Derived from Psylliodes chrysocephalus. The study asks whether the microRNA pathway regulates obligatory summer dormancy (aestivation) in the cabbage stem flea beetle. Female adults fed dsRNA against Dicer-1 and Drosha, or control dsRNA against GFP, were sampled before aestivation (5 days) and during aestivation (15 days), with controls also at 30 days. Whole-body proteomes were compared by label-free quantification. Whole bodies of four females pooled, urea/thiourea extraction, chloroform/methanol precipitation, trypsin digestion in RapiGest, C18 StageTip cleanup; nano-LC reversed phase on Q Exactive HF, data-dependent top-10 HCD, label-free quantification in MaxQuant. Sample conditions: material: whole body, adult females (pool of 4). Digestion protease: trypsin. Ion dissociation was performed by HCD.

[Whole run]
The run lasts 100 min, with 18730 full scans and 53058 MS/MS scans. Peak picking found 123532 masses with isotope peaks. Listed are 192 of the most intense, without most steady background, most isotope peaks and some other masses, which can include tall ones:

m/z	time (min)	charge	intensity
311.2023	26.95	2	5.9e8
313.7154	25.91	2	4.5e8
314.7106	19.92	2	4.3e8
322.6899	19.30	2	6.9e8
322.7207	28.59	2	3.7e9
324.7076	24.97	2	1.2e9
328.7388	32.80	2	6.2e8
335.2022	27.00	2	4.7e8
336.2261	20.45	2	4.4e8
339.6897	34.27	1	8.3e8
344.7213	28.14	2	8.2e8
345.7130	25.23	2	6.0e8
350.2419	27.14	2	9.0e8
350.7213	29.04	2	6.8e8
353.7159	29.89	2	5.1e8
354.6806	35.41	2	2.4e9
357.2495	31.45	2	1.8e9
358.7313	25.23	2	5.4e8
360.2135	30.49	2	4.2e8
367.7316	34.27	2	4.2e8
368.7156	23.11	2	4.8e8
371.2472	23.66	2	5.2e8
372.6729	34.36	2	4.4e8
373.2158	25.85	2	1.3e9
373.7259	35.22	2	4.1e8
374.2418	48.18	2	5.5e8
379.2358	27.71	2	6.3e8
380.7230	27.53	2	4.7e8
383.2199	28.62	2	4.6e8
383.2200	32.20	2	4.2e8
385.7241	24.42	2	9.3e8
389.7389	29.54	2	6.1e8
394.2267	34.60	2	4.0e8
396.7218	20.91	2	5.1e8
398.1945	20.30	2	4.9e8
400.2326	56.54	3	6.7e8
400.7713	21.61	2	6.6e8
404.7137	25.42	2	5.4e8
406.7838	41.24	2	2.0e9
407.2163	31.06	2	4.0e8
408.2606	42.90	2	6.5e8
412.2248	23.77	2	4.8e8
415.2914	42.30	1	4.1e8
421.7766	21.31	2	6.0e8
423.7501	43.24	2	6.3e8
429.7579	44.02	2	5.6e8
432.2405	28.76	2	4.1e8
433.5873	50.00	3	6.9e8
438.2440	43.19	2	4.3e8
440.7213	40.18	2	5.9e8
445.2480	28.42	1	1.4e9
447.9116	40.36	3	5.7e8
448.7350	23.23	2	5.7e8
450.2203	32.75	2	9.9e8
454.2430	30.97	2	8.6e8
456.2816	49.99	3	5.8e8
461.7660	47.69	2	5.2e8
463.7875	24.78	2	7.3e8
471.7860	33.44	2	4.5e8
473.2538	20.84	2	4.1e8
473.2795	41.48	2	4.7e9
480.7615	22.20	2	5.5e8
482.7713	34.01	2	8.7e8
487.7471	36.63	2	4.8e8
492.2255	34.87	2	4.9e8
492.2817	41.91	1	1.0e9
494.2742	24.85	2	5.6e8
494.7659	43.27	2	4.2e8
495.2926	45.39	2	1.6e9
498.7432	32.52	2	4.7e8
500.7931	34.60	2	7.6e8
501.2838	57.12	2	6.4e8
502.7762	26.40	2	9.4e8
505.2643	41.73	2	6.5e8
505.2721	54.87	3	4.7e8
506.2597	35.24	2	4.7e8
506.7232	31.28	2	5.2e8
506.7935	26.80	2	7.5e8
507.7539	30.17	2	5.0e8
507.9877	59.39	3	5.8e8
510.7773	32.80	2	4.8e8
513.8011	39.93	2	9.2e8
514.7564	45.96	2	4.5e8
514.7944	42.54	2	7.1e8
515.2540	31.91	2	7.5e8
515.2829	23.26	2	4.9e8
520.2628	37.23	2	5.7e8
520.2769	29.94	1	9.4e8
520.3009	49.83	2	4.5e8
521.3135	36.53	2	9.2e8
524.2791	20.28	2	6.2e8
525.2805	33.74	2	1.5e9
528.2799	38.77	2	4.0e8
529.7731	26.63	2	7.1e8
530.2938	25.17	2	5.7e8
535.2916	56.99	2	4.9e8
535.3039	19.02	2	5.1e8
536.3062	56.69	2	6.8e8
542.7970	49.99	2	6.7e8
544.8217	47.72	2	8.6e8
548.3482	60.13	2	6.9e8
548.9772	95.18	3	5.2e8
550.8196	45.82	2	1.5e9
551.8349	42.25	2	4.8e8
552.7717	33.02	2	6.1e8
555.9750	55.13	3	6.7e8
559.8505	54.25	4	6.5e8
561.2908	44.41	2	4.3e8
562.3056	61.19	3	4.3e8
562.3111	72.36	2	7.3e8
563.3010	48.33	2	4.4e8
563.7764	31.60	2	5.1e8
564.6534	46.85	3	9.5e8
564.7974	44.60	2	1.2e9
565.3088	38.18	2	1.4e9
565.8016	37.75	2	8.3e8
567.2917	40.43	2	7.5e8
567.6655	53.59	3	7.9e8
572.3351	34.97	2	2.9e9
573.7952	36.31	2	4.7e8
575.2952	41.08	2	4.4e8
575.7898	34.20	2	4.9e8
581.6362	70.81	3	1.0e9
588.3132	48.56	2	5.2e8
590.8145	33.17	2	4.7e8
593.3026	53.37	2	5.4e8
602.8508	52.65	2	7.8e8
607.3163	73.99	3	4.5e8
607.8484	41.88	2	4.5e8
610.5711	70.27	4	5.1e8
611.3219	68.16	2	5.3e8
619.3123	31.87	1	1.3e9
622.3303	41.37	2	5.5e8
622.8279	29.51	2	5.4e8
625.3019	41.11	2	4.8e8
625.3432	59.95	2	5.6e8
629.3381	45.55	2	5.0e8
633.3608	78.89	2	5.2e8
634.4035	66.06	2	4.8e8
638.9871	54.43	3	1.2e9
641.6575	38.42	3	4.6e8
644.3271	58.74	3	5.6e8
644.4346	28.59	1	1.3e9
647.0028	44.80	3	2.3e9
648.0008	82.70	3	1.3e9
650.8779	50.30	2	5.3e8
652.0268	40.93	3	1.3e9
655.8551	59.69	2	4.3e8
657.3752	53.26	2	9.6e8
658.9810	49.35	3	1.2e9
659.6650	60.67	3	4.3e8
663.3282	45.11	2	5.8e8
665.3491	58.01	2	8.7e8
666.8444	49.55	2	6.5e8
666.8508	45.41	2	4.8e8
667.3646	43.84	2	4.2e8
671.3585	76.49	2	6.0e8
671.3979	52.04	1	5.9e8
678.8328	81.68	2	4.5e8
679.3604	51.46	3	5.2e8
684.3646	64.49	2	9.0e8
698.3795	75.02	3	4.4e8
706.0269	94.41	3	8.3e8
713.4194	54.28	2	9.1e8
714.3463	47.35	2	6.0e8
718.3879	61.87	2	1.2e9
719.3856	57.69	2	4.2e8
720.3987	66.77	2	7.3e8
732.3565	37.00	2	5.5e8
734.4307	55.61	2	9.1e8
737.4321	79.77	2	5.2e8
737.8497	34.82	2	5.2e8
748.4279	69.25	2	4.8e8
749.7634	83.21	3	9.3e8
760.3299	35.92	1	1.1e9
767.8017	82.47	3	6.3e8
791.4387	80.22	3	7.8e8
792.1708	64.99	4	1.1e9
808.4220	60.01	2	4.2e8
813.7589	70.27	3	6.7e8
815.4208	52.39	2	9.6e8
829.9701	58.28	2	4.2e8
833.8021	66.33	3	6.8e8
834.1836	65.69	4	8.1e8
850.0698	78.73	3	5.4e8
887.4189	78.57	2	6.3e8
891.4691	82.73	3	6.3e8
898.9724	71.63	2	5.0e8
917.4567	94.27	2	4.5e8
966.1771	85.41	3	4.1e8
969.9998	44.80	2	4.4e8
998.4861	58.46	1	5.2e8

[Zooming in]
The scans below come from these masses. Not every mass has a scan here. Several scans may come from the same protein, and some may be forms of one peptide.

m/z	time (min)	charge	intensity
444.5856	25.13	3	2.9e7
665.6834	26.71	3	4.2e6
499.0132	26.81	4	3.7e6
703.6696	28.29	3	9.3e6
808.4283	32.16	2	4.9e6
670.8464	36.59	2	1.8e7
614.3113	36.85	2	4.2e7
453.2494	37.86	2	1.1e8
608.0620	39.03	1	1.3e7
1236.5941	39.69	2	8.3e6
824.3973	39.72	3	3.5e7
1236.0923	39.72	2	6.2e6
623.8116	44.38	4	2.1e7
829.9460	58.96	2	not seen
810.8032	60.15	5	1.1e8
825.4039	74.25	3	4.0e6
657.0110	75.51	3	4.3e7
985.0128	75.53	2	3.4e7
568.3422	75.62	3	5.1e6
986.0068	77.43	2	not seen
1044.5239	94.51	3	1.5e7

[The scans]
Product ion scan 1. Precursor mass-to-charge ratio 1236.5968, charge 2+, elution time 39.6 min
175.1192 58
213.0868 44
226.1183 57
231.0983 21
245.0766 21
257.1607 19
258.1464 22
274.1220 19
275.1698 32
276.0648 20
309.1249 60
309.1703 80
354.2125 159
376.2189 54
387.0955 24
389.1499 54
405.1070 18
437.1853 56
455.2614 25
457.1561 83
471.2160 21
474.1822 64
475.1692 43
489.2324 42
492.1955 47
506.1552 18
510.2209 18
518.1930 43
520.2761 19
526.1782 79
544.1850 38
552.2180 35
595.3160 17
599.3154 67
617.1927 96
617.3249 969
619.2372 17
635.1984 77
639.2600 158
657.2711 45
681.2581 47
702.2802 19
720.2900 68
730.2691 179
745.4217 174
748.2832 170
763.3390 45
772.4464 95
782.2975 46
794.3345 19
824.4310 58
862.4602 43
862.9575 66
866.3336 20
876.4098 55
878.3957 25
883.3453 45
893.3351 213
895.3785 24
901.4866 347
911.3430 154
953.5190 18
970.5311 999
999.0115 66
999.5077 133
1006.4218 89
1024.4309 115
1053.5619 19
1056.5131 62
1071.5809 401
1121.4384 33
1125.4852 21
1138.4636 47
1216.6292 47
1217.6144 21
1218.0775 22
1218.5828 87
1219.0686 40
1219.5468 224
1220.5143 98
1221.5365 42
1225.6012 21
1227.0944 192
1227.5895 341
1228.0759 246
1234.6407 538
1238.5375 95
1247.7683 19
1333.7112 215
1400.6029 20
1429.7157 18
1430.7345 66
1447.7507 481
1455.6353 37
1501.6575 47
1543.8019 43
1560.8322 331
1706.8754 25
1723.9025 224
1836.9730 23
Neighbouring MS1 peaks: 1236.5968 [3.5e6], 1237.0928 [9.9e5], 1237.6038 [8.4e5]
Assigned peaks: 275.1698 -> y2+ | 376.2189 -> y3+ | 520.2761 -> y5+ | 617.3249 -> y6+ | 745.4217 -> y7+ | 970.5311 -> y9+ | 1071.5809 -> y10+ | 1234.6407 -> y11+ | 1333.7112 -> y12+ | 1447.7507 -> y13+ | 1560.8322 -> y14+ | 1723.9025 -> y15+ | 862.4602 -> y15++ | 1836.9730 -> y16+ | 999.0115 -> y17++ | 1056.5131 -> y18++ | 231.0983 -> b2+ | 475.1692 -> b4+ | 635.1984 -> b5+ | 748.2832 -> b6+ | 911.3430 -> b7+ | 1024.4309 -> b8+ | 1138.4636 -> b9+ | 1400.6029 -> b11+ | 1501.6575 -> b12+ | 257.1607 -> y2-H2O+ | 258.1464 -> y2-NH3+ | 599.3154 -> y6-H2O+ | 1053.5619 -> y10-H2O+ | 1216.6292 -> y11-H2O+ | 1217.6144 -> y11-NH3+ | 1430.7345 -> y13-NH3+ | 1543.8019 -> y14-NH3+ | 1706.8754 -> y15-NH3+ | 213.0868 -> b2-H2O+ | 457.1561 -> b4-H2O+ | 617.1927 -> b5-H2O+ | 730.2691 -> b6-H2O+ | 893.3351 -> b7-H2O+ | 1006.4218 -> b8-H2O+ | 1121.4384 -> b9-NH3+ | 1220.5143 -> b10-NH3+ | 720.2900 -> a6+ | 883.3453 -> a7+ | 1227.0944 -> parent-H2O++ | 1227.5895 -> parent-NH3++ | 226.1183 -> internal PQ | 245.0766 -> internal ED | 274.1220 -> internal C[Carbamidomethyl]L | 276.0648 -> internal DC[Carbamidomethyl] | 354.2125 -> internal PQK | 387.0955 -> internal EDC[Carbamidomethyl]-H2O | 389.1499 -> internal DC[Carbamidomethyl]L | 405.1070 -> internal EDC[Carbamidomethyl] | 437.1853 -> internal C[Carbamidomethyl]LY | 455.2614 -> internal TPQK | 471.2160 -> internal PGSTQ | 506.1552 -> internal TEDC[Carbamidomethyl] | 518.1930 -> internal EDC[Carbamidomethyl]L | 595.3160 -> internal PQKPGS | 862.9575 -> y15++ isotope | 999.5077 -> y17++ isotope
Best hit: ETEDC[Carbamidomethyl]LYLNVYTPQKPGSTQK at M+1 (99%)
Protein: Carboxylic ester hydrolase (PSYICH_LOCUS5101, A0A9P0GAY5)

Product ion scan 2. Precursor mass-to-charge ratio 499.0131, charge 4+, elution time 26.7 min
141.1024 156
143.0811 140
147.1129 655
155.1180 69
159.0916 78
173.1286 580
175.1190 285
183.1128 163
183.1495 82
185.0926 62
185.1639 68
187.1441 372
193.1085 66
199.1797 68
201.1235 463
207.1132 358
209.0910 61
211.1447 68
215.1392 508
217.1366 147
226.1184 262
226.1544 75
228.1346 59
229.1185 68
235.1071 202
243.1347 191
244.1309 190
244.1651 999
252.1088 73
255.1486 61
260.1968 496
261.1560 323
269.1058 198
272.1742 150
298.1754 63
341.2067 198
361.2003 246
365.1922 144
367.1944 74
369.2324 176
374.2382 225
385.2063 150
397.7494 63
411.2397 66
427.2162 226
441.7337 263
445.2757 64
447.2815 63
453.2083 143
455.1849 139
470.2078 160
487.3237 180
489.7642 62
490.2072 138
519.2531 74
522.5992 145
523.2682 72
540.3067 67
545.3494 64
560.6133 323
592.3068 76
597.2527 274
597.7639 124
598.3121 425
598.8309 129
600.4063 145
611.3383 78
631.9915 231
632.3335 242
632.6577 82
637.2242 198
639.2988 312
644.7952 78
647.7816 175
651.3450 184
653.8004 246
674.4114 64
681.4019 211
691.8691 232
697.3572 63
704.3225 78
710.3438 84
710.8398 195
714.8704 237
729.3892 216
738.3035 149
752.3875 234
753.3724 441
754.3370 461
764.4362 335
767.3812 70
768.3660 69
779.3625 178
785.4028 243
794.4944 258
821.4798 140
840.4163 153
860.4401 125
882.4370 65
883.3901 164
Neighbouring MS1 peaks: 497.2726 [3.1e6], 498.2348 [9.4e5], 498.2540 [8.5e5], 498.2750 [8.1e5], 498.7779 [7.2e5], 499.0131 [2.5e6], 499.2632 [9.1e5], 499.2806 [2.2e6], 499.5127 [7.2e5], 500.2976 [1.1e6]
Assigned peaks: 147.1129 -> y1+ | 261.1560 -> y2+ | 374.2382 -> y3+ | 487.3237 -> y4+ | 244.1651 -> y4++ | 600.4063 -> y5+ | 369.2324 -> y6++ | 794.4944 -> y7+ | 397.7494 -> y7++ | 447.2815 -> y8++ | 714.8704 -> y14++ | 522.5992 -> y15+++ | 840.4163 -> y17++ | 560.6133 -> y17+++ | 598.3121 -> y18+++ | 631.9915 -> y19+++ | 201.1235 -> b2+ | 427.2162 -> b10++ | 244.1309 -> y2-NH3+ | 183.1128 -> b2-H2O+ | 173.1286 -> a2+ | 228.1346 -> internal LGG | 252.1088 -> internal GGH | 365.1922 -> internal LGGH
Best hit: VTLGGHSSGGSC[Carbamidomethyl]VGHIILNK (99%)
Protein: Carboxylic ester hydrolase (PSYICH_LOCUS5101, A0A9P0GAY5)

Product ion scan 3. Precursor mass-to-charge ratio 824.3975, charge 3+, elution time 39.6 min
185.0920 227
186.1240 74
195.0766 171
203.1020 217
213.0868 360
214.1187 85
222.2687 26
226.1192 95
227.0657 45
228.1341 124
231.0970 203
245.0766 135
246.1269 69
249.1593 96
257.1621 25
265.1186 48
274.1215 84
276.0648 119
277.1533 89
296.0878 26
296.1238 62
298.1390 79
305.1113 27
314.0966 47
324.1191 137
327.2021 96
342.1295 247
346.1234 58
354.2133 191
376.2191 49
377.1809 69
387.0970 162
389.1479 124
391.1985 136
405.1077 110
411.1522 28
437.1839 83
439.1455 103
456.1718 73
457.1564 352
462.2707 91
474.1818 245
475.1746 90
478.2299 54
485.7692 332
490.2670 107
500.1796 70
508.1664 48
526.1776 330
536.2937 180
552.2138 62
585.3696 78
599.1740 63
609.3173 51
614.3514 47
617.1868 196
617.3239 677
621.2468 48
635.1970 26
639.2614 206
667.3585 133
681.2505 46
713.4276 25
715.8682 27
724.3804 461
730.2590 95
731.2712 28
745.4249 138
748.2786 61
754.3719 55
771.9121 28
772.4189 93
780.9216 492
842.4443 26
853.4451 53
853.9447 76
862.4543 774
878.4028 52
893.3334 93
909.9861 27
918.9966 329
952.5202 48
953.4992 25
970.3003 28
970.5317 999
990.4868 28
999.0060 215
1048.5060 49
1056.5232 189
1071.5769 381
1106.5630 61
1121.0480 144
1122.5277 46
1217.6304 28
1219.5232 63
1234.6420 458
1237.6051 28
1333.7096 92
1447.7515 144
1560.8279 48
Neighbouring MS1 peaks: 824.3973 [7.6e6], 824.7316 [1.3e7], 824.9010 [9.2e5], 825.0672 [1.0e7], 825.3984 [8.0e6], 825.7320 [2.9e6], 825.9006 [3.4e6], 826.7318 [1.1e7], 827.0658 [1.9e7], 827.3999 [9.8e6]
Assigned peaks: 376.2191 -> y3+ | 617.3239 -> y6+ | 745.4249 -> y7+ | 970.5317 -> y9+ | 485.7692 -> y9++ | 1071.5769 -> y10+ | 536.2937 -> y10++ | 1234.6420 -> y11+ | 1333.7096 -> y12+ | 667.3585 -> y12++ | 1447.7515 -> y13+ | 724.3804 -> y13++ | 1560.8279 -> y14+ | 780.9216 -> y14++ | 862.4543 -> y15++ | 918.9966 -> y16++ | 999.0060 -> y17++ | 1056.5232 -> y18++ | 1121.0480 -> y19++ | 231.0970 -> b2+ | 635.1970 -> b5+ | 748.2786 -> b6+ | 257.1621 -> y2-H2O+ | 952.5202 -> y9-H2O+ | 953.4992 -> y9-NH3+ | 609.3173 -> y11-NH3++ | 715.8682 -> y13-NH3++ | 771.9121 -> y14-H2O++ | 853.4451 -> y15-H2O++ | 853.9447 -> y15-NH3++ | 909.9861 -> y16-H2O++ | 213.0868 -> b2-H2O+ | 342.1295 -> b3-H2O+ | 457.1564 -> b4-H2O+ | 617.1868 -> b5-H2O+ | 893.3334 -> b7-H2O+ | 1219.5232 -> b10-H2O+ | 203.1020 -> a2+ | 186.1240 -> internal NV-CO | 214.1187 -> internal NV | 226.1192 -> internal PQ | 227.0657 -> internal ED-H2O | 228.1341 -> internal LN | 245.0766 -> internal ED | 246.1269 -> internal C[Carbamidomethyl]L-CO | 249.1593 -> internal LY-CO | 265.1186 -> internal YT | 274.1215 -> internal C[Carbamidomethyl]L | 276.0648 -> internal DC[Carbamidomethyl] | 277.1533 -> internal LY | 327.2021 -> internal LNV | 346.1234 -> internal TED | 354.2133 -> internal PQK | 377.1809 -> internal NVY | 387.0970 -> internal EDC[Carbamidomethyl]-H2O | 389.1479 -> internal DC[Carbamidomethyl]L | 391.1985 -> internal YLN | 405.1077 -> internal EDC[Carbamidomethyl] | 437.1839 -> internal C[Carbamidomethyl]LY | 478.2299 -> internal NVYT | 490.2670 -> internal YLNV | 552.2138 -> internal DC[Carbamidomethyl]LY
Best hit: ETEDC[Carbamidomethyl]LYLNVYTPQKPGSTQK (99%)
Protein: Carboxylic ester hydrolase (PSYICH_LOCUS5101, A0A9P0GAY5)

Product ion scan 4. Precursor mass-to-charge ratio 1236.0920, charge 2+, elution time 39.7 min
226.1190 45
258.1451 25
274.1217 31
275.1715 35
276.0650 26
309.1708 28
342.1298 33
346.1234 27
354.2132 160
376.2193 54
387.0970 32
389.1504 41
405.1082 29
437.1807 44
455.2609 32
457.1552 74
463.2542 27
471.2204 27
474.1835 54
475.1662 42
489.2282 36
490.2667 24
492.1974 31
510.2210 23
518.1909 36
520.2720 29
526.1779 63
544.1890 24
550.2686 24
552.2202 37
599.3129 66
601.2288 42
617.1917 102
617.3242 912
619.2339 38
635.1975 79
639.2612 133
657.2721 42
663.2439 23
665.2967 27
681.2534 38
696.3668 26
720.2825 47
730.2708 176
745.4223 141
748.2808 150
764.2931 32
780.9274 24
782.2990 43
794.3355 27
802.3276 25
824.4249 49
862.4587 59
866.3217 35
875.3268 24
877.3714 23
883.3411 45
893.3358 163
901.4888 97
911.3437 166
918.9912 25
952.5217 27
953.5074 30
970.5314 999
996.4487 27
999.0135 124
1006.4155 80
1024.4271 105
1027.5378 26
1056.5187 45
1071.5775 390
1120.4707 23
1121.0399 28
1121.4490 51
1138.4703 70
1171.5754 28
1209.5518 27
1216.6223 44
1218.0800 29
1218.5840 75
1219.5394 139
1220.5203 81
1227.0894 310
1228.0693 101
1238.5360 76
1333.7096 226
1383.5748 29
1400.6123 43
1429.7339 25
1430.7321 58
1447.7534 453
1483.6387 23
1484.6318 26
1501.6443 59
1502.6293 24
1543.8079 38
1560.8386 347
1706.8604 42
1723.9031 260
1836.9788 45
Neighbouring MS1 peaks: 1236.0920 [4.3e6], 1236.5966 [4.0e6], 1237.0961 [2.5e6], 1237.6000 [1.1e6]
Same neutral mass as scan 3, in a different charge state and at about the same time. Shared peaks include scan 3's y13+, y14+, y14++, y15++, y16++, y17++, y18++ and y19++.
Assigned peaks: 275.1715 -> y2+ | 376.2193 -> y3+ | 463.2542 -> y4+ | 520.2720 -> y5+ | 617.3242 -> y6+ | 745.4223 -> y7+ | 970.5314 -> y9+ | 1071.5775 -> y10+ | 1333.7096 -> y12+ | 1447.7534 -> y13+ | 1560.8386 -> y14+ | 780.9274 -> y14++ | 1723.9031 -> y15+ | 862.4587 -> y15++ | 1836.9788 -> y16+ | 918.9912 -> y16++ | 999.0135 -> y17++ | 1056.5187 -> y18++ | 1121.0399 -> y19++ | 1171.5754 -> y20++ | 475.1662 -> b4+ | 635.1975 -> b5+ | 748.2808 -> b6+ | 911.3437 -> b7+ | 1024.4271 -> b8+ | 1138.4703 -> b9+ | 1400.6123 -> b11+ | 1501.6443 -> b12+ | 258.1451 -> y2-NH3+ | 599.3129 -> y6-H2O+ | 952.5217 -> y9-H2O+ | 953.5074 -> y9-NH3+ | 1216.6223 -> y11-H2O+ | 1429.7339 -> y13-H2O+ | 1430.7321 -> y13-NH3+ | 1543.8079 -> y14-NH3+ | 1706.8604 -> y15-NH3+ | 342.1298 -> b3-H2O+ | 457.1552 -> b4-H2O+ | 617.1917 -> b5-H2O+ | 730.2708 -> b6-H2O+ | 893.3358 -> b7-H2O+ | 1006.4155 -> b8-H2O+ | 1120.4707 -> b9-H2O+ | 1121.4490 -> b9-NH3+ | 1219.5394 -> b10-H2O+ | 1220.5203 -> b10-NH3+ | 1383.5748 -> b11-NH3+ | 1483.6387 -> b12-H2O+ | 1484.6318 -> b12-NH3+ | 996.4487 -> b17-NH3++ | 720.2825 -> a6+ | 1227.0894 -> parent-H2O++ | 226.1190 -> internal PQ | 274.1217 -> internal C[Carbamidomethyl]L | 276.0650 -> internal DC[Carbamidomethyl] | 346.1234 -> internal TED | 354.2132 -> internal PQK | 387.0970 -> internal EDC[Carbamidomethyl]-H2O | 389.1504 -> internal DC[Carbamidomethyl]L | 405.1082 -> internal EDC[Carbamidomethyl] | 455.2609 -> internal TPQK | 471.2204 -> internal PGSTQ | 490.2667 -> internal YLNV | 518.1909 -> internal EDC[Carbamidomethyl]L | 550.2686 -> internal C[Carbamidomethyl]LYL
Best hit: ETEDC[Carbamidomethyl]LYLNVYTPQKPGSTQK (99%)
Protein: Carboxylic ester hydrolase (PSYICH_LOCUS5101, A0A9P0GAY5)

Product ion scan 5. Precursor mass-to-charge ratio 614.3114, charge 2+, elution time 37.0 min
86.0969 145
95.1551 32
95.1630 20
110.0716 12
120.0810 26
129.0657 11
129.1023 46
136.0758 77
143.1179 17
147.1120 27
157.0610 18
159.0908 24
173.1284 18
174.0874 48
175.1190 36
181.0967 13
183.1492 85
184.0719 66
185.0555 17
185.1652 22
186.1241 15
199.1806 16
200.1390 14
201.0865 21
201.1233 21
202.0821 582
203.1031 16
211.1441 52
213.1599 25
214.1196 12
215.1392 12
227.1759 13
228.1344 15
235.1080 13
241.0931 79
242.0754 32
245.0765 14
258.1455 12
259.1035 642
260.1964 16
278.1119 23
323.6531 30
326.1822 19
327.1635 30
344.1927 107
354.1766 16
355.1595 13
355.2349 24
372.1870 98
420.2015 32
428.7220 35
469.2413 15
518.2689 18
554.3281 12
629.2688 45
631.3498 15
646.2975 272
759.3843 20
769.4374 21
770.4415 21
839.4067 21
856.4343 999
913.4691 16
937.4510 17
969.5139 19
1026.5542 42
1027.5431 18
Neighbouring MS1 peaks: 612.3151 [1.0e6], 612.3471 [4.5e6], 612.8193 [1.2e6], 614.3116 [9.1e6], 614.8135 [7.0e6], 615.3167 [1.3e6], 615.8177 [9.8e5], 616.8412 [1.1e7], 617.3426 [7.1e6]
Assigned peaks: 175.1190 -> y1+ | 420.2015 -> y3+ | 646.2975 -> y5+ | 323.6531 -> y5++ | 759.3843 -> y6+ | 856.4343 -> y7+ | 428.7220 -> y7++ | 969.5139 -> y8+ | 202.0821 -> b2+ | 259.1035 -> b3+ | 372.1870 -> b4+ | 469.2413 -> b5+ | 629.2688 -> y5-NH3+ | 839.4067 -> y7-NH3+ | 184.0719 -> b2-H2O+ | 185.0555 -> b2-NH3+ | 241.0931 -> b3-H2O+ | 242.0754 -> b3-NH3+ | 354.1766 -> b4-H2O+ | 355.1595 -> b4-NH3+ | 174.0874 -> a2+ | 344.1927 -> a4+ | 183.1492 -> internal LP-CO | 211.1441 -> internal LP | 258.1455 -> internal SGL | 86.0969 -> imm. L/I
Best hit: NSGLPIPENMR (99%)
Protein: Carboxylic ester hydrolase (PSYICH_LOCUS5101, A0A9P0GAY5)

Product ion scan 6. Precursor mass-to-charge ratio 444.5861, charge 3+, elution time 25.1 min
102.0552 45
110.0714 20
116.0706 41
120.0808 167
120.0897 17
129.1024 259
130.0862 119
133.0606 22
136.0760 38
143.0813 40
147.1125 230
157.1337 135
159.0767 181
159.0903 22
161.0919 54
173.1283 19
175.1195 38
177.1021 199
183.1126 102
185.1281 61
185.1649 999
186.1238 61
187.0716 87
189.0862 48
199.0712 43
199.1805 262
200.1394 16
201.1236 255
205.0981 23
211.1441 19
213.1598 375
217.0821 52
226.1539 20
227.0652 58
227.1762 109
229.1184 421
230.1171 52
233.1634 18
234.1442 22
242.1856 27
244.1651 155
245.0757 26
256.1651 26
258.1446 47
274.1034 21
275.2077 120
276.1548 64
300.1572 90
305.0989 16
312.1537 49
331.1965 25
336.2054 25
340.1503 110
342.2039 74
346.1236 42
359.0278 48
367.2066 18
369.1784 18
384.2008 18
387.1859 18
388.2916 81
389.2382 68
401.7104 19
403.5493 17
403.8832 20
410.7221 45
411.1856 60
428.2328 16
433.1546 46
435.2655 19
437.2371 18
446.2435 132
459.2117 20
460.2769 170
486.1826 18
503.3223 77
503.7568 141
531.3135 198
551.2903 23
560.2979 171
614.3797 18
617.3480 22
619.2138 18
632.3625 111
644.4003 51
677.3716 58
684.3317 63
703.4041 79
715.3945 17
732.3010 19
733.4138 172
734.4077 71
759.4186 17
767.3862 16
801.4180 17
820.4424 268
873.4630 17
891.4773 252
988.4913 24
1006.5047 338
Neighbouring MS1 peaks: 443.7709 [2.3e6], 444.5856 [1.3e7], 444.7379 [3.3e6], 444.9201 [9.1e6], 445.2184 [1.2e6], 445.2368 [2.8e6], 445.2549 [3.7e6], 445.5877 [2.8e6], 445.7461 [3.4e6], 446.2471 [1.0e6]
Assigned peaks: 147.1125 -> y1+ | 275.2077 -> y2+ | 388.2916 -> y3+ | 503.3223 -> y4+ | 632.3625 -> y5+ | 733.4138 -> y6+ | 367.2066 -> y6++ | 820.4424 -> y7+ | 410.7221 -> y7++ | 891.4773 -> y8+ | 446.2435 -> y8++ | 1006.5047 -> y9+ | 503.7568 -> y9++ | 560.2979 -> y10++ | 213.1598 -> b2+ | 129.1024 -> y1-H2O+ | 130.0862 -> y1-NH3+ | 715.3945 -> y6-H2O+ | 873.4630 -> y8-H2O+ | 437.2371 -> y8-H2O++ | 988.4913 -> y9-H2O+ | 551.2903 -> y10-H2O++ | 185.1649 -> a2+ | 159.0767 -> internal AS | 161.0919 -> internal ST-CO | 187.0716 -> internal DA | 189.0862 -> internal ST | 199.1805 -> internal LL-CO | 201.1236 -> internal LD-CO | 227.1762 -> internal LL | 229.1184 -> internal LD | 242.1856 -> internal IK | 274.1034 -> internal DAS | 300.1572 -> internal LDA | 342.2039 -> internal LLD | 346.1236 -> internal TED | 387.1859 -> internal LDAS | 433.1546 -> internal STED | 459.2117 -> internal TEDI | 102.0552 -> imm. E
Best hit: VLLDASTEDIKK (99%)
Protein: Carboxylic ester hydrolase (PSYICH_LOCUS5101, A0A9P0GAY5)
Likely co-fragmented peptide: EDLAALEK/2 at m/z 444.74, with 245.0757 -> b2+ | 276.1548 -> y2+ | 389.2382 -> y3+ | 460.2769 -> y4+ | 531.3135 -> y5+ | 644.4003 -> y6+

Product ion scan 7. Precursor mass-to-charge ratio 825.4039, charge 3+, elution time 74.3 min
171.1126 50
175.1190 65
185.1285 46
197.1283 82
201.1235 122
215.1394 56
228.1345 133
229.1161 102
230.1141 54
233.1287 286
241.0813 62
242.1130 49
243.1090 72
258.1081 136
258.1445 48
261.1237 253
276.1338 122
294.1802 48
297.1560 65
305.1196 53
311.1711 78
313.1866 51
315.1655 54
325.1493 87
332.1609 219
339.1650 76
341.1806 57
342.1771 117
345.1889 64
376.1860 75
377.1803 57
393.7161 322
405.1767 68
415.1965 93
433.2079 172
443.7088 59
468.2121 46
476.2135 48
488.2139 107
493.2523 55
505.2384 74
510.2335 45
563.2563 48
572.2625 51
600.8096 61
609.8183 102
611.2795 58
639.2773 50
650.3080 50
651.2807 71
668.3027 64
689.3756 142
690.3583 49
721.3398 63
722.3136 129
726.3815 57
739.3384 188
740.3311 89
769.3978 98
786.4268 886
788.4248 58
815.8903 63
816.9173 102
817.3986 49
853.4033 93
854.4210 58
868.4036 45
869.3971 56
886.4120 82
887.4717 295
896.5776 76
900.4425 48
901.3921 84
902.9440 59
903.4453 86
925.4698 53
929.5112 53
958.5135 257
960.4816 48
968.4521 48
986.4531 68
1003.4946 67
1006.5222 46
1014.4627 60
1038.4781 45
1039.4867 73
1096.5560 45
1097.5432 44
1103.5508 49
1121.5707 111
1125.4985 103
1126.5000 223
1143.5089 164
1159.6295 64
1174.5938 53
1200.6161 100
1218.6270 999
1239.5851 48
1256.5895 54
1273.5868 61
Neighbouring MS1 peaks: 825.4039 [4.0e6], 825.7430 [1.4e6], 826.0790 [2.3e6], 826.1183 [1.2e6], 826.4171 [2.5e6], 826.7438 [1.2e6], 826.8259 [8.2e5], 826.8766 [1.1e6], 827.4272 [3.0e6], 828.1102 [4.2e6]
Assigned peaks: 175.1190 -> y1+ | 493.2523 -> y4+ | 689.3756 -> y6+ | 345.1889 -> y6++ | 786.4268 -> y7+ | 393.7161 -> y7++ | 887.4717 -> y8+ | 958.5135 -> y9+ | 1121.5707 -> y10+ | 1218.6270 -> y11+ | 609.8183 -> y11++ | 243.1090 -> b2+ | 342.1771 -> b3+ | 505.2384 -> b4+ | 668.3027 -> b5+ | 739.3384 -> b6+ | 886.4120 -> b7+ | 1014.4627 -> b8+ | 1143.5089 -> b9+ | 1256.5895 -> b10+ | 769.3978 -> y7-NH3+ | 1103.5508 -> y10-H2O+ | 1200.6161 -> y11-H2O+ | 600.8096 -> y11-H2O++ | 325.1493 -> b3-NH3+ | 488.2139 -> b4-NH3+ | 651.2807 -> b5-NH3+ | 721.3398 -> b6-H2O+ | 722.3136 -> b6-NH3+ | 868.4036 -> b7-H2O+ | 1125.4985 -> b9-H2O+ | 197.1283 -> internal PV | 230.1141 -> internal QE-CO | 233.1287 -> internal PY-CO | 258.1081 -> internal QE | 261.1237 -> internal PY | 276.1338 -> internal FQ | 294.1802 -> internal PPV | 332.1609 -> internal PYA | 377.1803 -> internal NVY | 405.1767 -> internal FQE | 433.2079 -> internal PYAT | 476.2135 -> internal AFQE | 510.2335 -> internal YAFQ
Best hit: QNVYYAFQEIPYATPPVGNFR (90%)
Protein: Carboxylic ester hydrolase (PSYICH_LOCUS5101, A0A9P0GAY5)

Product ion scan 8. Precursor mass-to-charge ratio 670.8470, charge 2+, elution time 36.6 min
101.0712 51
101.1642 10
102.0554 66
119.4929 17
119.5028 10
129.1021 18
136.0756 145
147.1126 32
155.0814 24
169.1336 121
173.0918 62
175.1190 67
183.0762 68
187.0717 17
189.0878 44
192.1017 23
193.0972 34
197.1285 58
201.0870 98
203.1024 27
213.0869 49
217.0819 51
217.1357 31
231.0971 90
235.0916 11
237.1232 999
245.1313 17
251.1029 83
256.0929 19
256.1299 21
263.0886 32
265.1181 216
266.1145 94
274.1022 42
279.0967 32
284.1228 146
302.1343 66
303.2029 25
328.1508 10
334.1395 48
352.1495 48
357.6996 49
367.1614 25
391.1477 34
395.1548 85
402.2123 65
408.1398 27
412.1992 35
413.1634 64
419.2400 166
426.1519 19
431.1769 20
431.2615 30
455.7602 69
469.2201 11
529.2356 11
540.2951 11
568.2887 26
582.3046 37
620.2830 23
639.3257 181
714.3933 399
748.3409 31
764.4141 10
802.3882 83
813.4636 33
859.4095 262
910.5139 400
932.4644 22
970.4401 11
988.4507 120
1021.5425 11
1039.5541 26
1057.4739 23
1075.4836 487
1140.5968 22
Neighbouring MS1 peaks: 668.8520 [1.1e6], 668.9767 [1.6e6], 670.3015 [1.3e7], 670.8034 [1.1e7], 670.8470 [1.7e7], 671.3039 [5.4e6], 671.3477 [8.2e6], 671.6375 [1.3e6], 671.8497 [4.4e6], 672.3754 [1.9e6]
Assigned peaks: 147.1126 -> y1+ | 303.2029 -> y3+ | 431.2615 -> y4+ | 714.3933 -> y6+ | 357.6996 -> y6++ | 813.4636 -> y7+ | 910.5139 -> y8+ | 455.7602 -> y8++ | 1039.5541 -> y9+ | 1140.5968 -> y10+ | 201.0870 -> b2+ | 302.1343 -> b3+ | 431.1769 -> b4+ | 129.1021 -> y1-H2O+ | 1021.5425 -> y9-H2O+ | 183.0762 -> b2-H2O+ | 284.1228 -> b3-H2O+ | 413.1634 -> b4-H2O+ | 102.0554 -> a1+ | 173.0918 -> a2+ | 328.1508 -> internal TEP | 412.1992 -> internal PWQ | 469.2201 -> internal PWQG | 568.2887 -> internal PWQGV | 101.0712 -> imm. Q
Best hit: EATEPVPWQGVK (99%)
Protein: Carboxylic ester hydrolase (PSYICH_LOCUS5101, A0A9P0GAY5)
Likely co-fragmented peptide: TYSEGYGYPFR/2 at m/z 670.30, with 175.1190 -> y1+ | 265.1181 -> b2+ | 352.1495 -> b3+ | 419.2400 -> y3+ | 582.3046 -> y4+ | 639.3257 -> y5+ | 802.3882 -> y6+ | 859.4095 -> y7+ | 988.4507 -> y8+ | 1075.4836 -> y9+

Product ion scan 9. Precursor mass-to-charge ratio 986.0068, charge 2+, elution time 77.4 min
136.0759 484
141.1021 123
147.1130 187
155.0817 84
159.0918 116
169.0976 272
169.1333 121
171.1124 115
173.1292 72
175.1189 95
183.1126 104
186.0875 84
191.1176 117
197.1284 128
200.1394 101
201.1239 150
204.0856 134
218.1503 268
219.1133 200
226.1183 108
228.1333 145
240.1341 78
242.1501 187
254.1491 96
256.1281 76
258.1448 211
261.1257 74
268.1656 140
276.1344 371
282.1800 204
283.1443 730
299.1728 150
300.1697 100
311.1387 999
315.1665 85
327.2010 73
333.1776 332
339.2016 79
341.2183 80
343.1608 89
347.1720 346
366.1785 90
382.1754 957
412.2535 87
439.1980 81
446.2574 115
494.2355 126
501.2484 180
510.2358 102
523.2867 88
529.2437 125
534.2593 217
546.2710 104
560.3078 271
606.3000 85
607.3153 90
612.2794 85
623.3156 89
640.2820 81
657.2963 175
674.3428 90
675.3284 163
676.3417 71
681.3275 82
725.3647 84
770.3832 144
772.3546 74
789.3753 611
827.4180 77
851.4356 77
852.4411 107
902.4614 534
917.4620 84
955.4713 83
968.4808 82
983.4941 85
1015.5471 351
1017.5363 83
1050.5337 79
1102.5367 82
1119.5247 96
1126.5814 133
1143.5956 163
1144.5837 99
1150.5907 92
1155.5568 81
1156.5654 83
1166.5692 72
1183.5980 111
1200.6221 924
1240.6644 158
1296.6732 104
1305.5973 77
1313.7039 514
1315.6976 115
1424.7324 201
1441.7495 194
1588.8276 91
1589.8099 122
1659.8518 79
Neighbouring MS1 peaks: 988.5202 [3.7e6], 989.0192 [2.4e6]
Assigned peaks: 147.1130 -> y1+ | 218.1503 -> y2+ | 333.1776 -> y3+ | 446.2574 -> y4+ | 560.3078 -> y5+ | 675.3284 -> y6+ | 789.3753 -> y7+ | 902.4614 -> y8+ | 1015.5471 -> y9+ | 1143.5956 -> y10+ | 1200.6221 -> y11+ | 1313.7039 -> y12+ | 1441.7495 -> y13+ | 1588.8276 -> y14+ | 1659.8518 -> y15+ | 311.1387 -> b2+ | 382.1754 -> b3+ | 529.2437 -> b4+ | 657.2963 -> b5+ | 770.3832 -> b6+ | 827.4180 -> b7+ | 955.4713 -> b8+ | 200.1394 -> y2-H2O+ | 201.1239 -> y2-NH3+ | 315.1665 -> y3-H2O+ | 772.3546 -> y7-NH3+ | 1126.5814 -> y10-NH3+ | 1183.5980 -> y11-NH3+ | 1296.6732 -> y12-NH3+ | 1424.7324 -> y13-NH3+ | 640.2820 -> b5-NH3+ | 1050.5337 -> b9-H2O+ | 283.1443 -> a2+ | 501.2484 -> a4+ | 171.1124 -> internal LG | 186.0875 -> internal GQ | 191.1176 -> internal FA-CO | 219.1133 -> internal FA | 228.1333 -> internal IN | 242.1501 -> internal QL | 276.1344 -> internal FQ | 299.1728 -> internal QLG | 341.2183 -> internal LIN | 343.1608 -> internal INN[Deamidated] | 347.1720 -> internal AFQ | 366.1785 -> internal FAF | 412.2535 -> internal LGQL | 494.2355 -> internal FAFQ | 136.0759 -> imm. Y
Best hit: YFAFQLGQLINN[Deamidated]NIDAK at M+1 (80%); YFAFQLGQLIN[Deamidated]NNIDAK at M+1 (5%); YFAFQLGQLINNN[Deamidated]IDAK at M+1 (5%)
Protein: Carboxylic ester hydrolase (PSYICH_LOCUS5101, A0A9P0GAY5)

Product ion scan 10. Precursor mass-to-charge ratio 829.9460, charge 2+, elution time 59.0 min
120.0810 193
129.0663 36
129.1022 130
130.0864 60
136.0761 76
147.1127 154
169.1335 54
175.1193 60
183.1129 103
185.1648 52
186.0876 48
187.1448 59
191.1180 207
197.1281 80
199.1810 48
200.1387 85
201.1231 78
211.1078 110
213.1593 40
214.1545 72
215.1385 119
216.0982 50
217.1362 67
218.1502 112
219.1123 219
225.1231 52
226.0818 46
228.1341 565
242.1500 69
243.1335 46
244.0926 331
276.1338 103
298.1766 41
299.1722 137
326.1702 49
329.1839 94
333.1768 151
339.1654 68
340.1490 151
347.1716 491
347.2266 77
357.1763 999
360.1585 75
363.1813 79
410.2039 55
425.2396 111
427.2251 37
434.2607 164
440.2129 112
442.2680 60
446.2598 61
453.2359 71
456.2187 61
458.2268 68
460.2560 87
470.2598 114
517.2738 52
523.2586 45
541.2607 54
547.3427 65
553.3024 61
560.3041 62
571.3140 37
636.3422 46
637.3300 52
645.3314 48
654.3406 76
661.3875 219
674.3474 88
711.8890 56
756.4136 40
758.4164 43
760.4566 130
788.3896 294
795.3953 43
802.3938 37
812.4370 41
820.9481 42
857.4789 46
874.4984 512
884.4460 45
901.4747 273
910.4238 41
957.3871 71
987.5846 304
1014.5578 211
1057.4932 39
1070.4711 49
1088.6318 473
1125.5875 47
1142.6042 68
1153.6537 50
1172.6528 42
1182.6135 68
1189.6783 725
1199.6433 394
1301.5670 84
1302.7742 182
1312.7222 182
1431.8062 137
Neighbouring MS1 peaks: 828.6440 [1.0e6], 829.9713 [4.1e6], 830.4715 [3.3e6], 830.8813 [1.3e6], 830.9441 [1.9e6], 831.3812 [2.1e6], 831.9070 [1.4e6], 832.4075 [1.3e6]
Assigned peaks: 147.1127 -> y1+ | 218.1502 -> y2+ | 333.1768 -> y3+ | 446.2598 -> y4+ | 560.3041 -> y5+ | 674.3474 -> y6+ | 788.3896 -> y7+ | 901.4747 -> y8+ | 1014.5578 -> y9+ | 1199.6433 -> y11+ | 1312.7222 -> y12+ | 219.1123 -> b2+ | 347.1716 -> b3+ | 460.2560 -> b4+ | 517.2738 -> b5+ | 645.3314 -> b6+ | 758.4164 -> b7+ | 129.1022 -> y1-H2O+ | 130.0864 -> y1-NH3+ | 200.1387 -> y2-H2O+ | 201.1231 -> y2-NH3+ | 884.4460 -> y8-NH3+ | 1125.5875 -> y10-NH3+ | 1182.6135 -> y11-NH3+ | 711.8890 -> y13-H2O++ | 191.1180 -> a2+ | 820.9481 -> parent-H2O++ | 299.1722 -> internal QLG | 456.2187 -> internal INNN | 120.0810 -> imm. F
Best hit: AFQLGQLINNNIDAK (99%)
Protein: Carboxylic ester hydrolase (PSYICH_LOCUS5101, A0A9P0GAY5)

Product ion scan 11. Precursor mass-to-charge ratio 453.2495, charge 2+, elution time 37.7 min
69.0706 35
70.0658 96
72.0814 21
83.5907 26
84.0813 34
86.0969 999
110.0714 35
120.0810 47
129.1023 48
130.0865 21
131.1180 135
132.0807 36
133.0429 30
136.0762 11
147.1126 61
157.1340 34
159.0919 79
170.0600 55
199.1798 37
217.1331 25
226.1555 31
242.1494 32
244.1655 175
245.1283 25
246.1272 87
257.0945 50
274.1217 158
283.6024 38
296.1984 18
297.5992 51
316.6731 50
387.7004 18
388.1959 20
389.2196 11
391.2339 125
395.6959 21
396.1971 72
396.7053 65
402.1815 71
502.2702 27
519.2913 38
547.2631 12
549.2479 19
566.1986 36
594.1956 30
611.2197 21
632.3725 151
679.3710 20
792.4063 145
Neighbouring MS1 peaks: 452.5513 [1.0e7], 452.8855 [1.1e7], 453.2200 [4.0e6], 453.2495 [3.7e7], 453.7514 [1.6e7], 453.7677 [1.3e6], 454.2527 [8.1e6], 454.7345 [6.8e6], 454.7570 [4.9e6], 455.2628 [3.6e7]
Assigned peaks: 147.1126 -> y1+ | 244.1655 -> y2+ | 391.2339 -> y3+ | 519.2913 -> y4+ | 632.3725 -> y5+ | 792.4063 -> y6+ | 396.7053 -> y6++ | 274.1217 -> b2+ | 129.1023 -> y1-H2O+ | 130.0865 -> y1-NH3+ | 226.1555 -> y2-H2O+ | 502.2702 -> y4-NH3+ | 388.1959 -> y6-NH3++ | 246.1272 -> a2+ | 217.1331 -> internal FP-CO | 242.1494 -> internal IQ | 245.1283 -> internal FP | 389.2196 -> internal IQF | 402.1815 -> internal C[Carbamidomethyl]IQ | 549.2479 -> internal C[Carbamidomethyl]IQF | 70.0658 -> imm. P | 84.0813 -> imm. K-NH3 | 86.0969 -> imm. L/I | 120.0810 -> imm. F | 133.0429 -> imm. C(cam)
Best hit: IC[Carbamidomethyl]IQFPK (99%)
Protein: Carboxylic ester hydrolase (PSYICH_LOCUS5101, A0A9P0GAY5)

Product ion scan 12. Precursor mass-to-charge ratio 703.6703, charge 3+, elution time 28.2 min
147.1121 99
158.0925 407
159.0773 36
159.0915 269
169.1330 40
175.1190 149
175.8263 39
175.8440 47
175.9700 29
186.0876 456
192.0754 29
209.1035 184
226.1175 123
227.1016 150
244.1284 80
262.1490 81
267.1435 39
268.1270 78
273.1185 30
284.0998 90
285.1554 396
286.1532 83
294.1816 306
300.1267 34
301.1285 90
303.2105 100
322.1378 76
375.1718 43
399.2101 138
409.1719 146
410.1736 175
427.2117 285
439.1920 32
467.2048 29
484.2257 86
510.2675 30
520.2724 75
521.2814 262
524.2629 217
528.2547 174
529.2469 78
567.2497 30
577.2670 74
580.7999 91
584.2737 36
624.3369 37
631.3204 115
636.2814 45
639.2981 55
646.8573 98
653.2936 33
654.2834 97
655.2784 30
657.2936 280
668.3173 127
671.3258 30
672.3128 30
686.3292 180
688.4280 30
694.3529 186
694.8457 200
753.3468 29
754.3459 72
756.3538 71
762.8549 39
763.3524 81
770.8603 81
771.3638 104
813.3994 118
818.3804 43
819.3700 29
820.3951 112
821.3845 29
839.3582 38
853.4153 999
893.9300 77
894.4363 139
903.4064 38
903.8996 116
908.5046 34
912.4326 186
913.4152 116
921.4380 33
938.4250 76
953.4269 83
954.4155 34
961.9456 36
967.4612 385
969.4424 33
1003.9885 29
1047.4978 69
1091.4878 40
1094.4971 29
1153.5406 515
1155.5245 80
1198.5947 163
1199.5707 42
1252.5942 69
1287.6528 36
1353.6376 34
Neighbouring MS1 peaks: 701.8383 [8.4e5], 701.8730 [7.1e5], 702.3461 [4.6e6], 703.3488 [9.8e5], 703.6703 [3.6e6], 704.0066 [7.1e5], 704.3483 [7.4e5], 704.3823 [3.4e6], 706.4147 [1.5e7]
Assigned peaks: 175.1190 -> y1+ | 262.1490 -> y2+ | 399.2101 -> y3+ | 528.2547 -> y4+ | 657.2936 -> y5+ | 756.3538 -> y6+ | 853.4153 -> y7+ | 427.2117 -> y7++ | 967.4612 -> y8+ | 484.2257 -> y8++ | 1153.5406 -> y9+ | 577.2670 -> y9++ | 1252.5942 -> y10+ | 1353.6376 -> y11+ | 762.8549 -> y13++ | 912.4326 -> y16++ | 961.9456 -> y17++ | 186.0876 -> b2+ | 285.1554 -> b3+ | 584.2737 -> b6+ | 668.3173 -> y11-H2O++ | 754.3459 -> y13-NH3++ | 818.3804 -> y14-NH3++ | 903.4064 -> y16-H2O++ | 903.8996 -> y16-NH3++ | 953.4269 -> y17-NH3++ | 267.1435 -> b3-H2O+ | 268.1270 -> b3-NH3+ | 439.1920 -> b5-NH3+ | 567.2497 -> b6-NH3+ | 839.3582 -> b9-NH3+ | 938.4250 -> b10-NH3+ | 158.0925 -> a2+ | 273.1185 -> internal GNT | 286.1532 -> internal VW | 301.1285 -> internal WN | 159.0915 -> imm. W | 763.3524 -> y13++ isotope
Best hit: NAVGNQGNTVWNPVEEHSR at M+1 (99%)
Protein: Carboxylic ester hydrolase (PSYICH_LOCUS5101, A0A9P0GAY5)

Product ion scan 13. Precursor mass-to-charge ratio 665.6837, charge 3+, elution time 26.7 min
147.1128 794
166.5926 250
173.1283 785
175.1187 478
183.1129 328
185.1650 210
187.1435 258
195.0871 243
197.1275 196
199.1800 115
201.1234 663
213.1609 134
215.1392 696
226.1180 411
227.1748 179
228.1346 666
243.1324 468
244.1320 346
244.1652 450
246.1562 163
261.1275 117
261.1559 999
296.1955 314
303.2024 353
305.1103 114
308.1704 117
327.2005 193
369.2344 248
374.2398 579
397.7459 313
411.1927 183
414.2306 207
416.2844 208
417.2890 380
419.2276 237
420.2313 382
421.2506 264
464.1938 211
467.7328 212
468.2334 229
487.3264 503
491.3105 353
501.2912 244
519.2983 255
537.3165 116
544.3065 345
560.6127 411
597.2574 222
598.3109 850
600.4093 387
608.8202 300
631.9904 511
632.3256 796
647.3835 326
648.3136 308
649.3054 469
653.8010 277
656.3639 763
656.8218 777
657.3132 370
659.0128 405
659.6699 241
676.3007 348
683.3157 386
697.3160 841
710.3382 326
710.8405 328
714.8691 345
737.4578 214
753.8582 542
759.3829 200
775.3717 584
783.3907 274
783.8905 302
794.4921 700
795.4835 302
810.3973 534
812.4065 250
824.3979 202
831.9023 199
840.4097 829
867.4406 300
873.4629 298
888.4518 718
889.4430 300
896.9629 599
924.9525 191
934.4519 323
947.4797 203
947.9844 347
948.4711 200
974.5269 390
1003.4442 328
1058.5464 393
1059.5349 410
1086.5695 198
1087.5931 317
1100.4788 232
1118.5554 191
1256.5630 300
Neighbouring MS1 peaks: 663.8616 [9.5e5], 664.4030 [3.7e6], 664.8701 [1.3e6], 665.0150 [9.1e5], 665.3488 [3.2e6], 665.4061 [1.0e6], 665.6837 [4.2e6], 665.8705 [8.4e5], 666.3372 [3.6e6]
Assigned peaks: 147.1128 -> y1+ | 261.1559 -> y2+ | 374.2398 -> y3+ | 487.3264 -> y4+ | 244.1652 -> y4++ | 600.4093 -> y5+ | 737.4578 -> y6+ | 369.2344 -> y6++ | 794.4921 -> y7+ | 397.7459 -> y7++ | 714.8691 -> y14++ | 783.3907 -> y15++ | 840.4097 -> y17++ | 560.6127 -> y17+++ | 896.9629 -> y18++ | 598.3109 -> y18+++ | 947.4797 -> y19++ | 631.9904 -> y19+++ | 201.1234 -> b2+ | 1100.4788 -> b12+ | 1256.5630 -> b14+ | 697.3160 -> b15++ | 753.8582 -> b16++ | 810.3973 -> b17++ | 244.1320 -> y2-NH3+ | 831.9023 -> y17-NH3++ | 888.4518 -> y18-NH3++ | 183.1129 -> b2-H2O+ | 296.1955 -> b3-H2O+ | 173.1283 -> a2+ | 659.0128 -> parent-H2O+++ | 228.1346 -> internal LGG | 308.1704 -> internal GHI | 632.3256 -> y19+++ isotope | 783.8905 -> y15++ isotope | 947.9844 -> y19++ isotope
Best hit: VTLGGHSSGGSC[Carbamidomethyl]VGHIILNK at M+2 (99%)
Protein: Carboxylic ester hydrolase (PSYICH_LOCUS5101, A0A9P0GAY5)

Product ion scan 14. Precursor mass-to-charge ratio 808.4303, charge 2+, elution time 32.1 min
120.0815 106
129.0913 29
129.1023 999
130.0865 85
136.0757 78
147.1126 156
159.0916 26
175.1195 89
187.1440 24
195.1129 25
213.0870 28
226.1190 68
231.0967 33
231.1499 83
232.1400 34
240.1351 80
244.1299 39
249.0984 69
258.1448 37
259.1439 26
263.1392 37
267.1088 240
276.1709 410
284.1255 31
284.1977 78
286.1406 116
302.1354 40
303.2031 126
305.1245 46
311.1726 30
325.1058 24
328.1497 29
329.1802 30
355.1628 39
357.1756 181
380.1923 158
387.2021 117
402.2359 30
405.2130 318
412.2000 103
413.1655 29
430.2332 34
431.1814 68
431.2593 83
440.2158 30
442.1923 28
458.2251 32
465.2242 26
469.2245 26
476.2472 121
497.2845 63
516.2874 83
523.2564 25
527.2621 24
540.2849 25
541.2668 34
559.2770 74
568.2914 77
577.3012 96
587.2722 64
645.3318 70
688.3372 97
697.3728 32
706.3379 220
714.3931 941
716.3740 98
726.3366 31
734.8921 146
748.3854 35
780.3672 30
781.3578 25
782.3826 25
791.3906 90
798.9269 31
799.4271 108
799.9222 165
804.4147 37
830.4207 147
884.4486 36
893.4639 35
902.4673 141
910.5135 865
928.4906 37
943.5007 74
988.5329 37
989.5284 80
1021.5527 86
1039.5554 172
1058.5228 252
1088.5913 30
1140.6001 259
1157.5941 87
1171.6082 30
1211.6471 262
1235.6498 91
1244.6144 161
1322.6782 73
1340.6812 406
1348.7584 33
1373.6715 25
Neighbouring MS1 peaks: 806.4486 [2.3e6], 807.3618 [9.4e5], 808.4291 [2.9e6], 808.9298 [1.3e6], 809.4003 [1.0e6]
Compared with scan 8, the neutral mass is about 275.17 Da heavier. The peaks in common include that scan's y1+, y3+, y4+, y6+, y8+, y9+ and y10+. Shifted by that mass: that scan's b2+ to 476.2472 (b4+ here), b3+ to 577.3012 (b5+ here), b4+ to 706.3379 (b6+ here).
Assigned peaks: 147.1126 -> y1+ | 303.2031 -> y3+ | 431.2593 -> y4+ | 714.3931 -> y6+ | 910.5135 -> y8+ | 1039.5554 -> y9+ | 1140.6001 -> y10+ | 1211.6471 -> y11+ | 1340.6812 -> y12+ | 734.8921 -> y13++ | 276.1709 -> b2+ | 405.2130 -> b3+ | 476.2472 -> b4+ | 577.3012 -> b5+ | 706.3379 -> b6+ | 902.4673 -> b8+ | 129.1023 -> y1-H2O+ | 130.0865 -> y1-NH3+ | 697.3728 -> y6-NH3+ | 1021.5527 -> y9-H2O+ | 1322.6782 -> y12-H2O+ | 259.1439 -> b2-NH3+ | 387.2021 -> b3-H2O+ | 688.3372 -> b6-H2O+ | 884.4486 -> b8-H2O+ | 799.4271 -> parent-H2O++ | 799.9222 -> parent-NH3++ | 213.0870 -> internal TE-H2O | 231.0967 -> internal TE | 240.1351 -> internal KE-H2O | 258.1448 -> internal KE | 284.1255 -> internal EAT-H2O | 302.1354 -> internal EAT | 311.1726 -> internal KEA-H2O | 328.1497 -> internal TEP | 329.1802 -> internal KEA | 412.2000 -> internal PWQ | 568.2914 -> internal PWQGV | 120.0815 -> imm. F | 159.0916 -> imm. W
Best hit: FKEATEPVPWQGVK (99%)
Protein: Carboxylic ester hydrolase (PSYICH_LOCUS5101, A0A9P0GAY5)

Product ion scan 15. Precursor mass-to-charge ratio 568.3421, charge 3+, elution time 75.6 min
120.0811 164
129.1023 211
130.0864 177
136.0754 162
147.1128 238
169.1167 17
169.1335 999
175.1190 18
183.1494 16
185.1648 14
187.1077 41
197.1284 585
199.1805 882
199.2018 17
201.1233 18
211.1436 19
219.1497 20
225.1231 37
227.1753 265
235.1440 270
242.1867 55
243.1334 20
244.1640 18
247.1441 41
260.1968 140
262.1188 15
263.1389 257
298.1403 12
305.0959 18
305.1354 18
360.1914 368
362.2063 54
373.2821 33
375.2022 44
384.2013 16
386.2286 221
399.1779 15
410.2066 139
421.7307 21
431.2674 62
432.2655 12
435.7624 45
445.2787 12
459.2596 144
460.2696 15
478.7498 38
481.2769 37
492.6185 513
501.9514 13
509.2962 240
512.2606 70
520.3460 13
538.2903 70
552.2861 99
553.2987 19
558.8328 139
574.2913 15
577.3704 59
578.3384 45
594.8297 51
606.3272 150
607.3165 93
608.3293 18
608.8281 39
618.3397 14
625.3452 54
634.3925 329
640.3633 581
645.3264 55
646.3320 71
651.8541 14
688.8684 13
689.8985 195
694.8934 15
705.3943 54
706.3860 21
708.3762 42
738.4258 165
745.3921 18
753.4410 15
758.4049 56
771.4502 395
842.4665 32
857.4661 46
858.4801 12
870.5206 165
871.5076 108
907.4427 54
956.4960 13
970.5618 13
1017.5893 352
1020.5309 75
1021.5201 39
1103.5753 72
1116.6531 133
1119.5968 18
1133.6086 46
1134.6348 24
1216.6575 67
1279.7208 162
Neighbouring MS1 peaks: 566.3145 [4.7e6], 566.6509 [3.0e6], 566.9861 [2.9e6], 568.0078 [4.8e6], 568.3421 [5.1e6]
Assigned peaks: 147.1128 -> y1+ | 260.1968 -> y2+ | 373.2821 -> y3+ | 520.3460 -> y4+ | 577.3704 -> y5+ | 634.3925 -> y6+ | 771.4502 -> y7+ | 386.2286 -> y7++ | 870.5206 -> y8+ | 435.7624 -> y8++ | 1017.5893 -> y9+ | 509.2962 -> y9++ | 1116.6531 -> y10+ | 558.8328 -> y10++ | 1279.7208 -> y11+ | 640.3633 -> y11++ | 689.8985 -> y12++ | 460.2696 -> y12+++ | 738.4258 -> y13++ | 492.6185 -> y13+++ | 227.1753 -> b2+ | 129.1023 -> y1-H2O+ | 130.0864 -> y1-NH3+ | 242.1867 -> y2-H2O+ | 199.1805 -> a2+ | 169.1335 -> internal PV-CO | 183.1494 -> internal LP-CO | 197.1284 -> internal PV | 211.1436 -> internal LP | 219.1497 -> internal VF-CO | 235.1440 -> internal VY-CO | 247.1441 -> internal VF | 262.1188 -> internal GGF | 263.1389 -> internal VY | 360.1914 -> internal PVY | 362.2063 -> internal VYV | 375.2022 -> internal GGFL | 384.2013 -> internal FVH | 399.1779 -> internal HGGF | 410.2066 -> internal YVF | 431.2674 -> internal GFLL | 459.2596 -> internal PVYV | 606.3272 -> internal PVYVF | 705.3943 -> internal PVYVFV | 120.0811 -> imm. F | 136.0754 -> imm. Y
Best hit: LLPVYVFVHGGFLLK at M+1 (99%)
Protein: Carboxylic ester hydrolase (PSYICH_LOCUS5101, A0A9P0GAY5)

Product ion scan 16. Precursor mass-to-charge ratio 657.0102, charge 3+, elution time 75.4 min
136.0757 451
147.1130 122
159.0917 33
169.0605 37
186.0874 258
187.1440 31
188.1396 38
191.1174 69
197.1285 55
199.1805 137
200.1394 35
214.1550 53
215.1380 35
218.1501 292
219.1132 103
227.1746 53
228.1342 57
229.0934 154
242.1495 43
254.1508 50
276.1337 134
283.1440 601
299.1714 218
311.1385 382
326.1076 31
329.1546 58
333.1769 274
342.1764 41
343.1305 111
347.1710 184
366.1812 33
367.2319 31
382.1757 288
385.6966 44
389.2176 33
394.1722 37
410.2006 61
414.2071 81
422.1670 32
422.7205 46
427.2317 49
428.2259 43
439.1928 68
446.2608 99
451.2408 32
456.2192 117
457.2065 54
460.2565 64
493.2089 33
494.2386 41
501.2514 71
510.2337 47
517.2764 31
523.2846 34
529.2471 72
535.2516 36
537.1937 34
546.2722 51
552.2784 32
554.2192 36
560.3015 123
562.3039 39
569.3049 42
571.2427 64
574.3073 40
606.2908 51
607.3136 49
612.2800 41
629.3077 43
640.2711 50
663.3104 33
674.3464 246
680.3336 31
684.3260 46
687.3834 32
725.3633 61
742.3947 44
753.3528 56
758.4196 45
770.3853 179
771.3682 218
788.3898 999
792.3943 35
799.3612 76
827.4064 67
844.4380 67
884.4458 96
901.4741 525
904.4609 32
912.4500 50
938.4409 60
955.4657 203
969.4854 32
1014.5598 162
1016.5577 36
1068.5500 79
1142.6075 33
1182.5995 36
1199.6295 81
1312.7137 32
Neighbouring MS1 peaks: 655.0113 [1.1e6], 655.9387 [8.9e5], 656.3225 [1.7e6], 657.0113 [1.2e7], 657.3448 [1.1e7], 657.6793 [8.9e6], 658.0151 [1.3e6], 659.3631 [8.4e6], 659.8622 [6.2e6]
Relative to scan 10, this peptide measures about 310.13 Da heavier. Shared peaks include that scan's y4+, y5+, y6+, y7+, y8+, y9+, y11+ and y12+. Moved by the same mass: scan 10's b2+ to 529.2471 (b4+ here), b4+ to 770.3853 (b6+ here), b5+ to 827.4064 (b7+ here), b6+ to 955.4657 (b8+ here), b7+ to 1068.5500 (b9+ here).
Assigned peaks: 147.1130 -> y1+ | 218.1501 -> y2+ | 333.1769 -> y3+ | 446.2608 -> y4+ | 560.3015 -> y5+ | 674.3464 -> y6+ | 788.3898 -> y7+ | 901.4741 -> y8+ | 451.2408 -> y8++ | 1014.5598 -> y9+ | 1142.6075 -> y10+ | 1199.6295 -> y11+ | 1312.7137 -> y12+ | 311.1385 -> b2+ | 382.1757 -> b3+ | 529.2471 -> b4+ | 770.3853 -> b6+ | 827.4064 -> b7+ | 955.4657 -> b8+ | 1068.5500 -> b9+ | 200.1394 -> y2-H2O+ | 771.3682 -> y7-NH3+ | 385.6966 -> y7-H2O++ | 884.4458 -> y8-NH3+ | 1182.5995 -> y11-NH3+ | 640.2711 -> b5-NH3+ | 753.3528 -> b6-NH3+ | 938.4409 -> b8-NH3+ | 283.1440 -> a2+ | 501.2514 -> a4+ | 742.3947 -> a6+ | 186.0874 -> internal GQ | 191.1174 -> internal FA-CO | 199.1805 -> internal LI-CO | 214.1550 -> internal QL-CO | 219.1132 -> internal FA | 227.1746 -> internal LI | 228.1342 -> internal IN | 229.0934 -> internal NN | 242.1495 -> internal QL | 276.1337 -> internal FQ | 299.1714 -> internal QLG | 342.1764 -> internal INN | 347.1710 -> internal AFQ | 366.1812 -> internal FAF | 389.2176 -> internal FQL | 427.2317 -> internal QLGQ | 456.2192 -> internal INNN | 457.2065 -> internal NNID | 460.2565 -> internal AFQL | 494.2386 -> internal FAFQ | 136.0757 -> imm. Y
Best hit: YFAFQLGQLINNNIDAK (99%)
Protein: Carboxylic ester hydrolase (PSYICH_LOCUS5101, A0A9P0GAY5)

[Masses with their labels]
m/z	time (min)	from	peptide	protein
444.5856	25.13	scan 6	VLLDASTEDIKK	Carboxylic ester hydrolase (A0A9P0GAY5)
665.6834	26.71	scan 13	VTLGGHSSGGSC[Carbamidomethyl]VGHIILNK at M+2	Carboxylic ester hydrolase (A0A9P0GAY5)
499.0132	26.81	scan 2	VTLGGHSSGGSC[Carbamidomethyl]VGHIILNK	Carboxylic ester hydrolase (A0A9P0GAY5)
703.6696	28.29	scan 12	NAVGNQGNTVWNPVEEHSR at M+1	Carboxylic ester hydrolase (A0A9P0GAY5)
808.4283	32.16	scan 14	FKEATEPVPWQGVK	Carboxylic ester hydrolase (A0A9P0GAY5)
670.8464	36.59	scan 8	EATEPVPWQGVK	Carboxylic ester hydrolase (A0A9P0GAY5)
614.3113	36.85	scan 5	NSGLPIPENMR	Carboxylic ester hydrolase (A0A9P0GAY5)
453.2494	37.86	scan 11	IC[Carbamidomethyl]IQFPK	Carboxylic ester hydrolase (A0A9P0GAY5)
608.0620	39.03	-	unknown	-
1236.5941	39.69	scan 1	ETEDC[Carbamidomethyl]LYLNVYTPQKPGSTQK at M+1	Carboxylic ester hydrolase (A0A9P0GAY5)
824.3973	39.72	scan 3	ETEDC[Carbamidomethyl]LYLNVYTPQKPGSTQK	Carboxylic ester hydrolase (A0A9P0GAY5)
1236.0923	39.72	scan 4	ETEDC[Carbamidomethyl]LYLNVYTPQKPGSTQK	Carboxylic ester hydrolase (A0A9P0GAY5)
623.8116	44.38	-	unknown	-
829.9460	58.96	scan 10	AFQLGQLINNNIDAK	Carboxylic ester hydrolase (A0A9P0GAY5)
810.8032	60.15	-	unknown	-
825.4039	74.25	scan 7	QNVYYAFQEIPYATPPVGNFR	Carboxylic ester hydrolase (A0A9P0GAY5)
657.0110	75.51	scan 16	YFAFQLGQLINNNIDAK	Carboxylic ester hydrolase (A0A9P0GAY5)
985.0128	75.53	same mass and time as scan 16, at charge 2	YFAFQLGQLINNNIDAK	Carboxylic ester hydrolase (A0A9P0GAY5)
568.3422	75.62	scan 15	LLPVYVFVHGGFLLK at M+1	Carboxylic ester hydrolase (A0A9P0GAY5)
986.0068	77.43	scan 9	YFAFQLGQLINN[Deamidated]NIDAK at M+1 (uncertain)	Carboxylic ester hydrolase (A0A9P0GAY5)
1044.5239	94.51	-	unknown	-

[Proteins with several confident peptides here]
- Scans 1, 2, 3, 4, 5, 6, 7, 8, 9, 10, 11, 12, 13, 14, 15 and 16: 12 peptides of Carboxylic ester hydrolase (PSYICH_LOCUS5101, A0A9P0GAY5). These scans cover residues 48-82, 90-96, 101-136, 206-225, 253-269 and 278-319 of its 551 residues.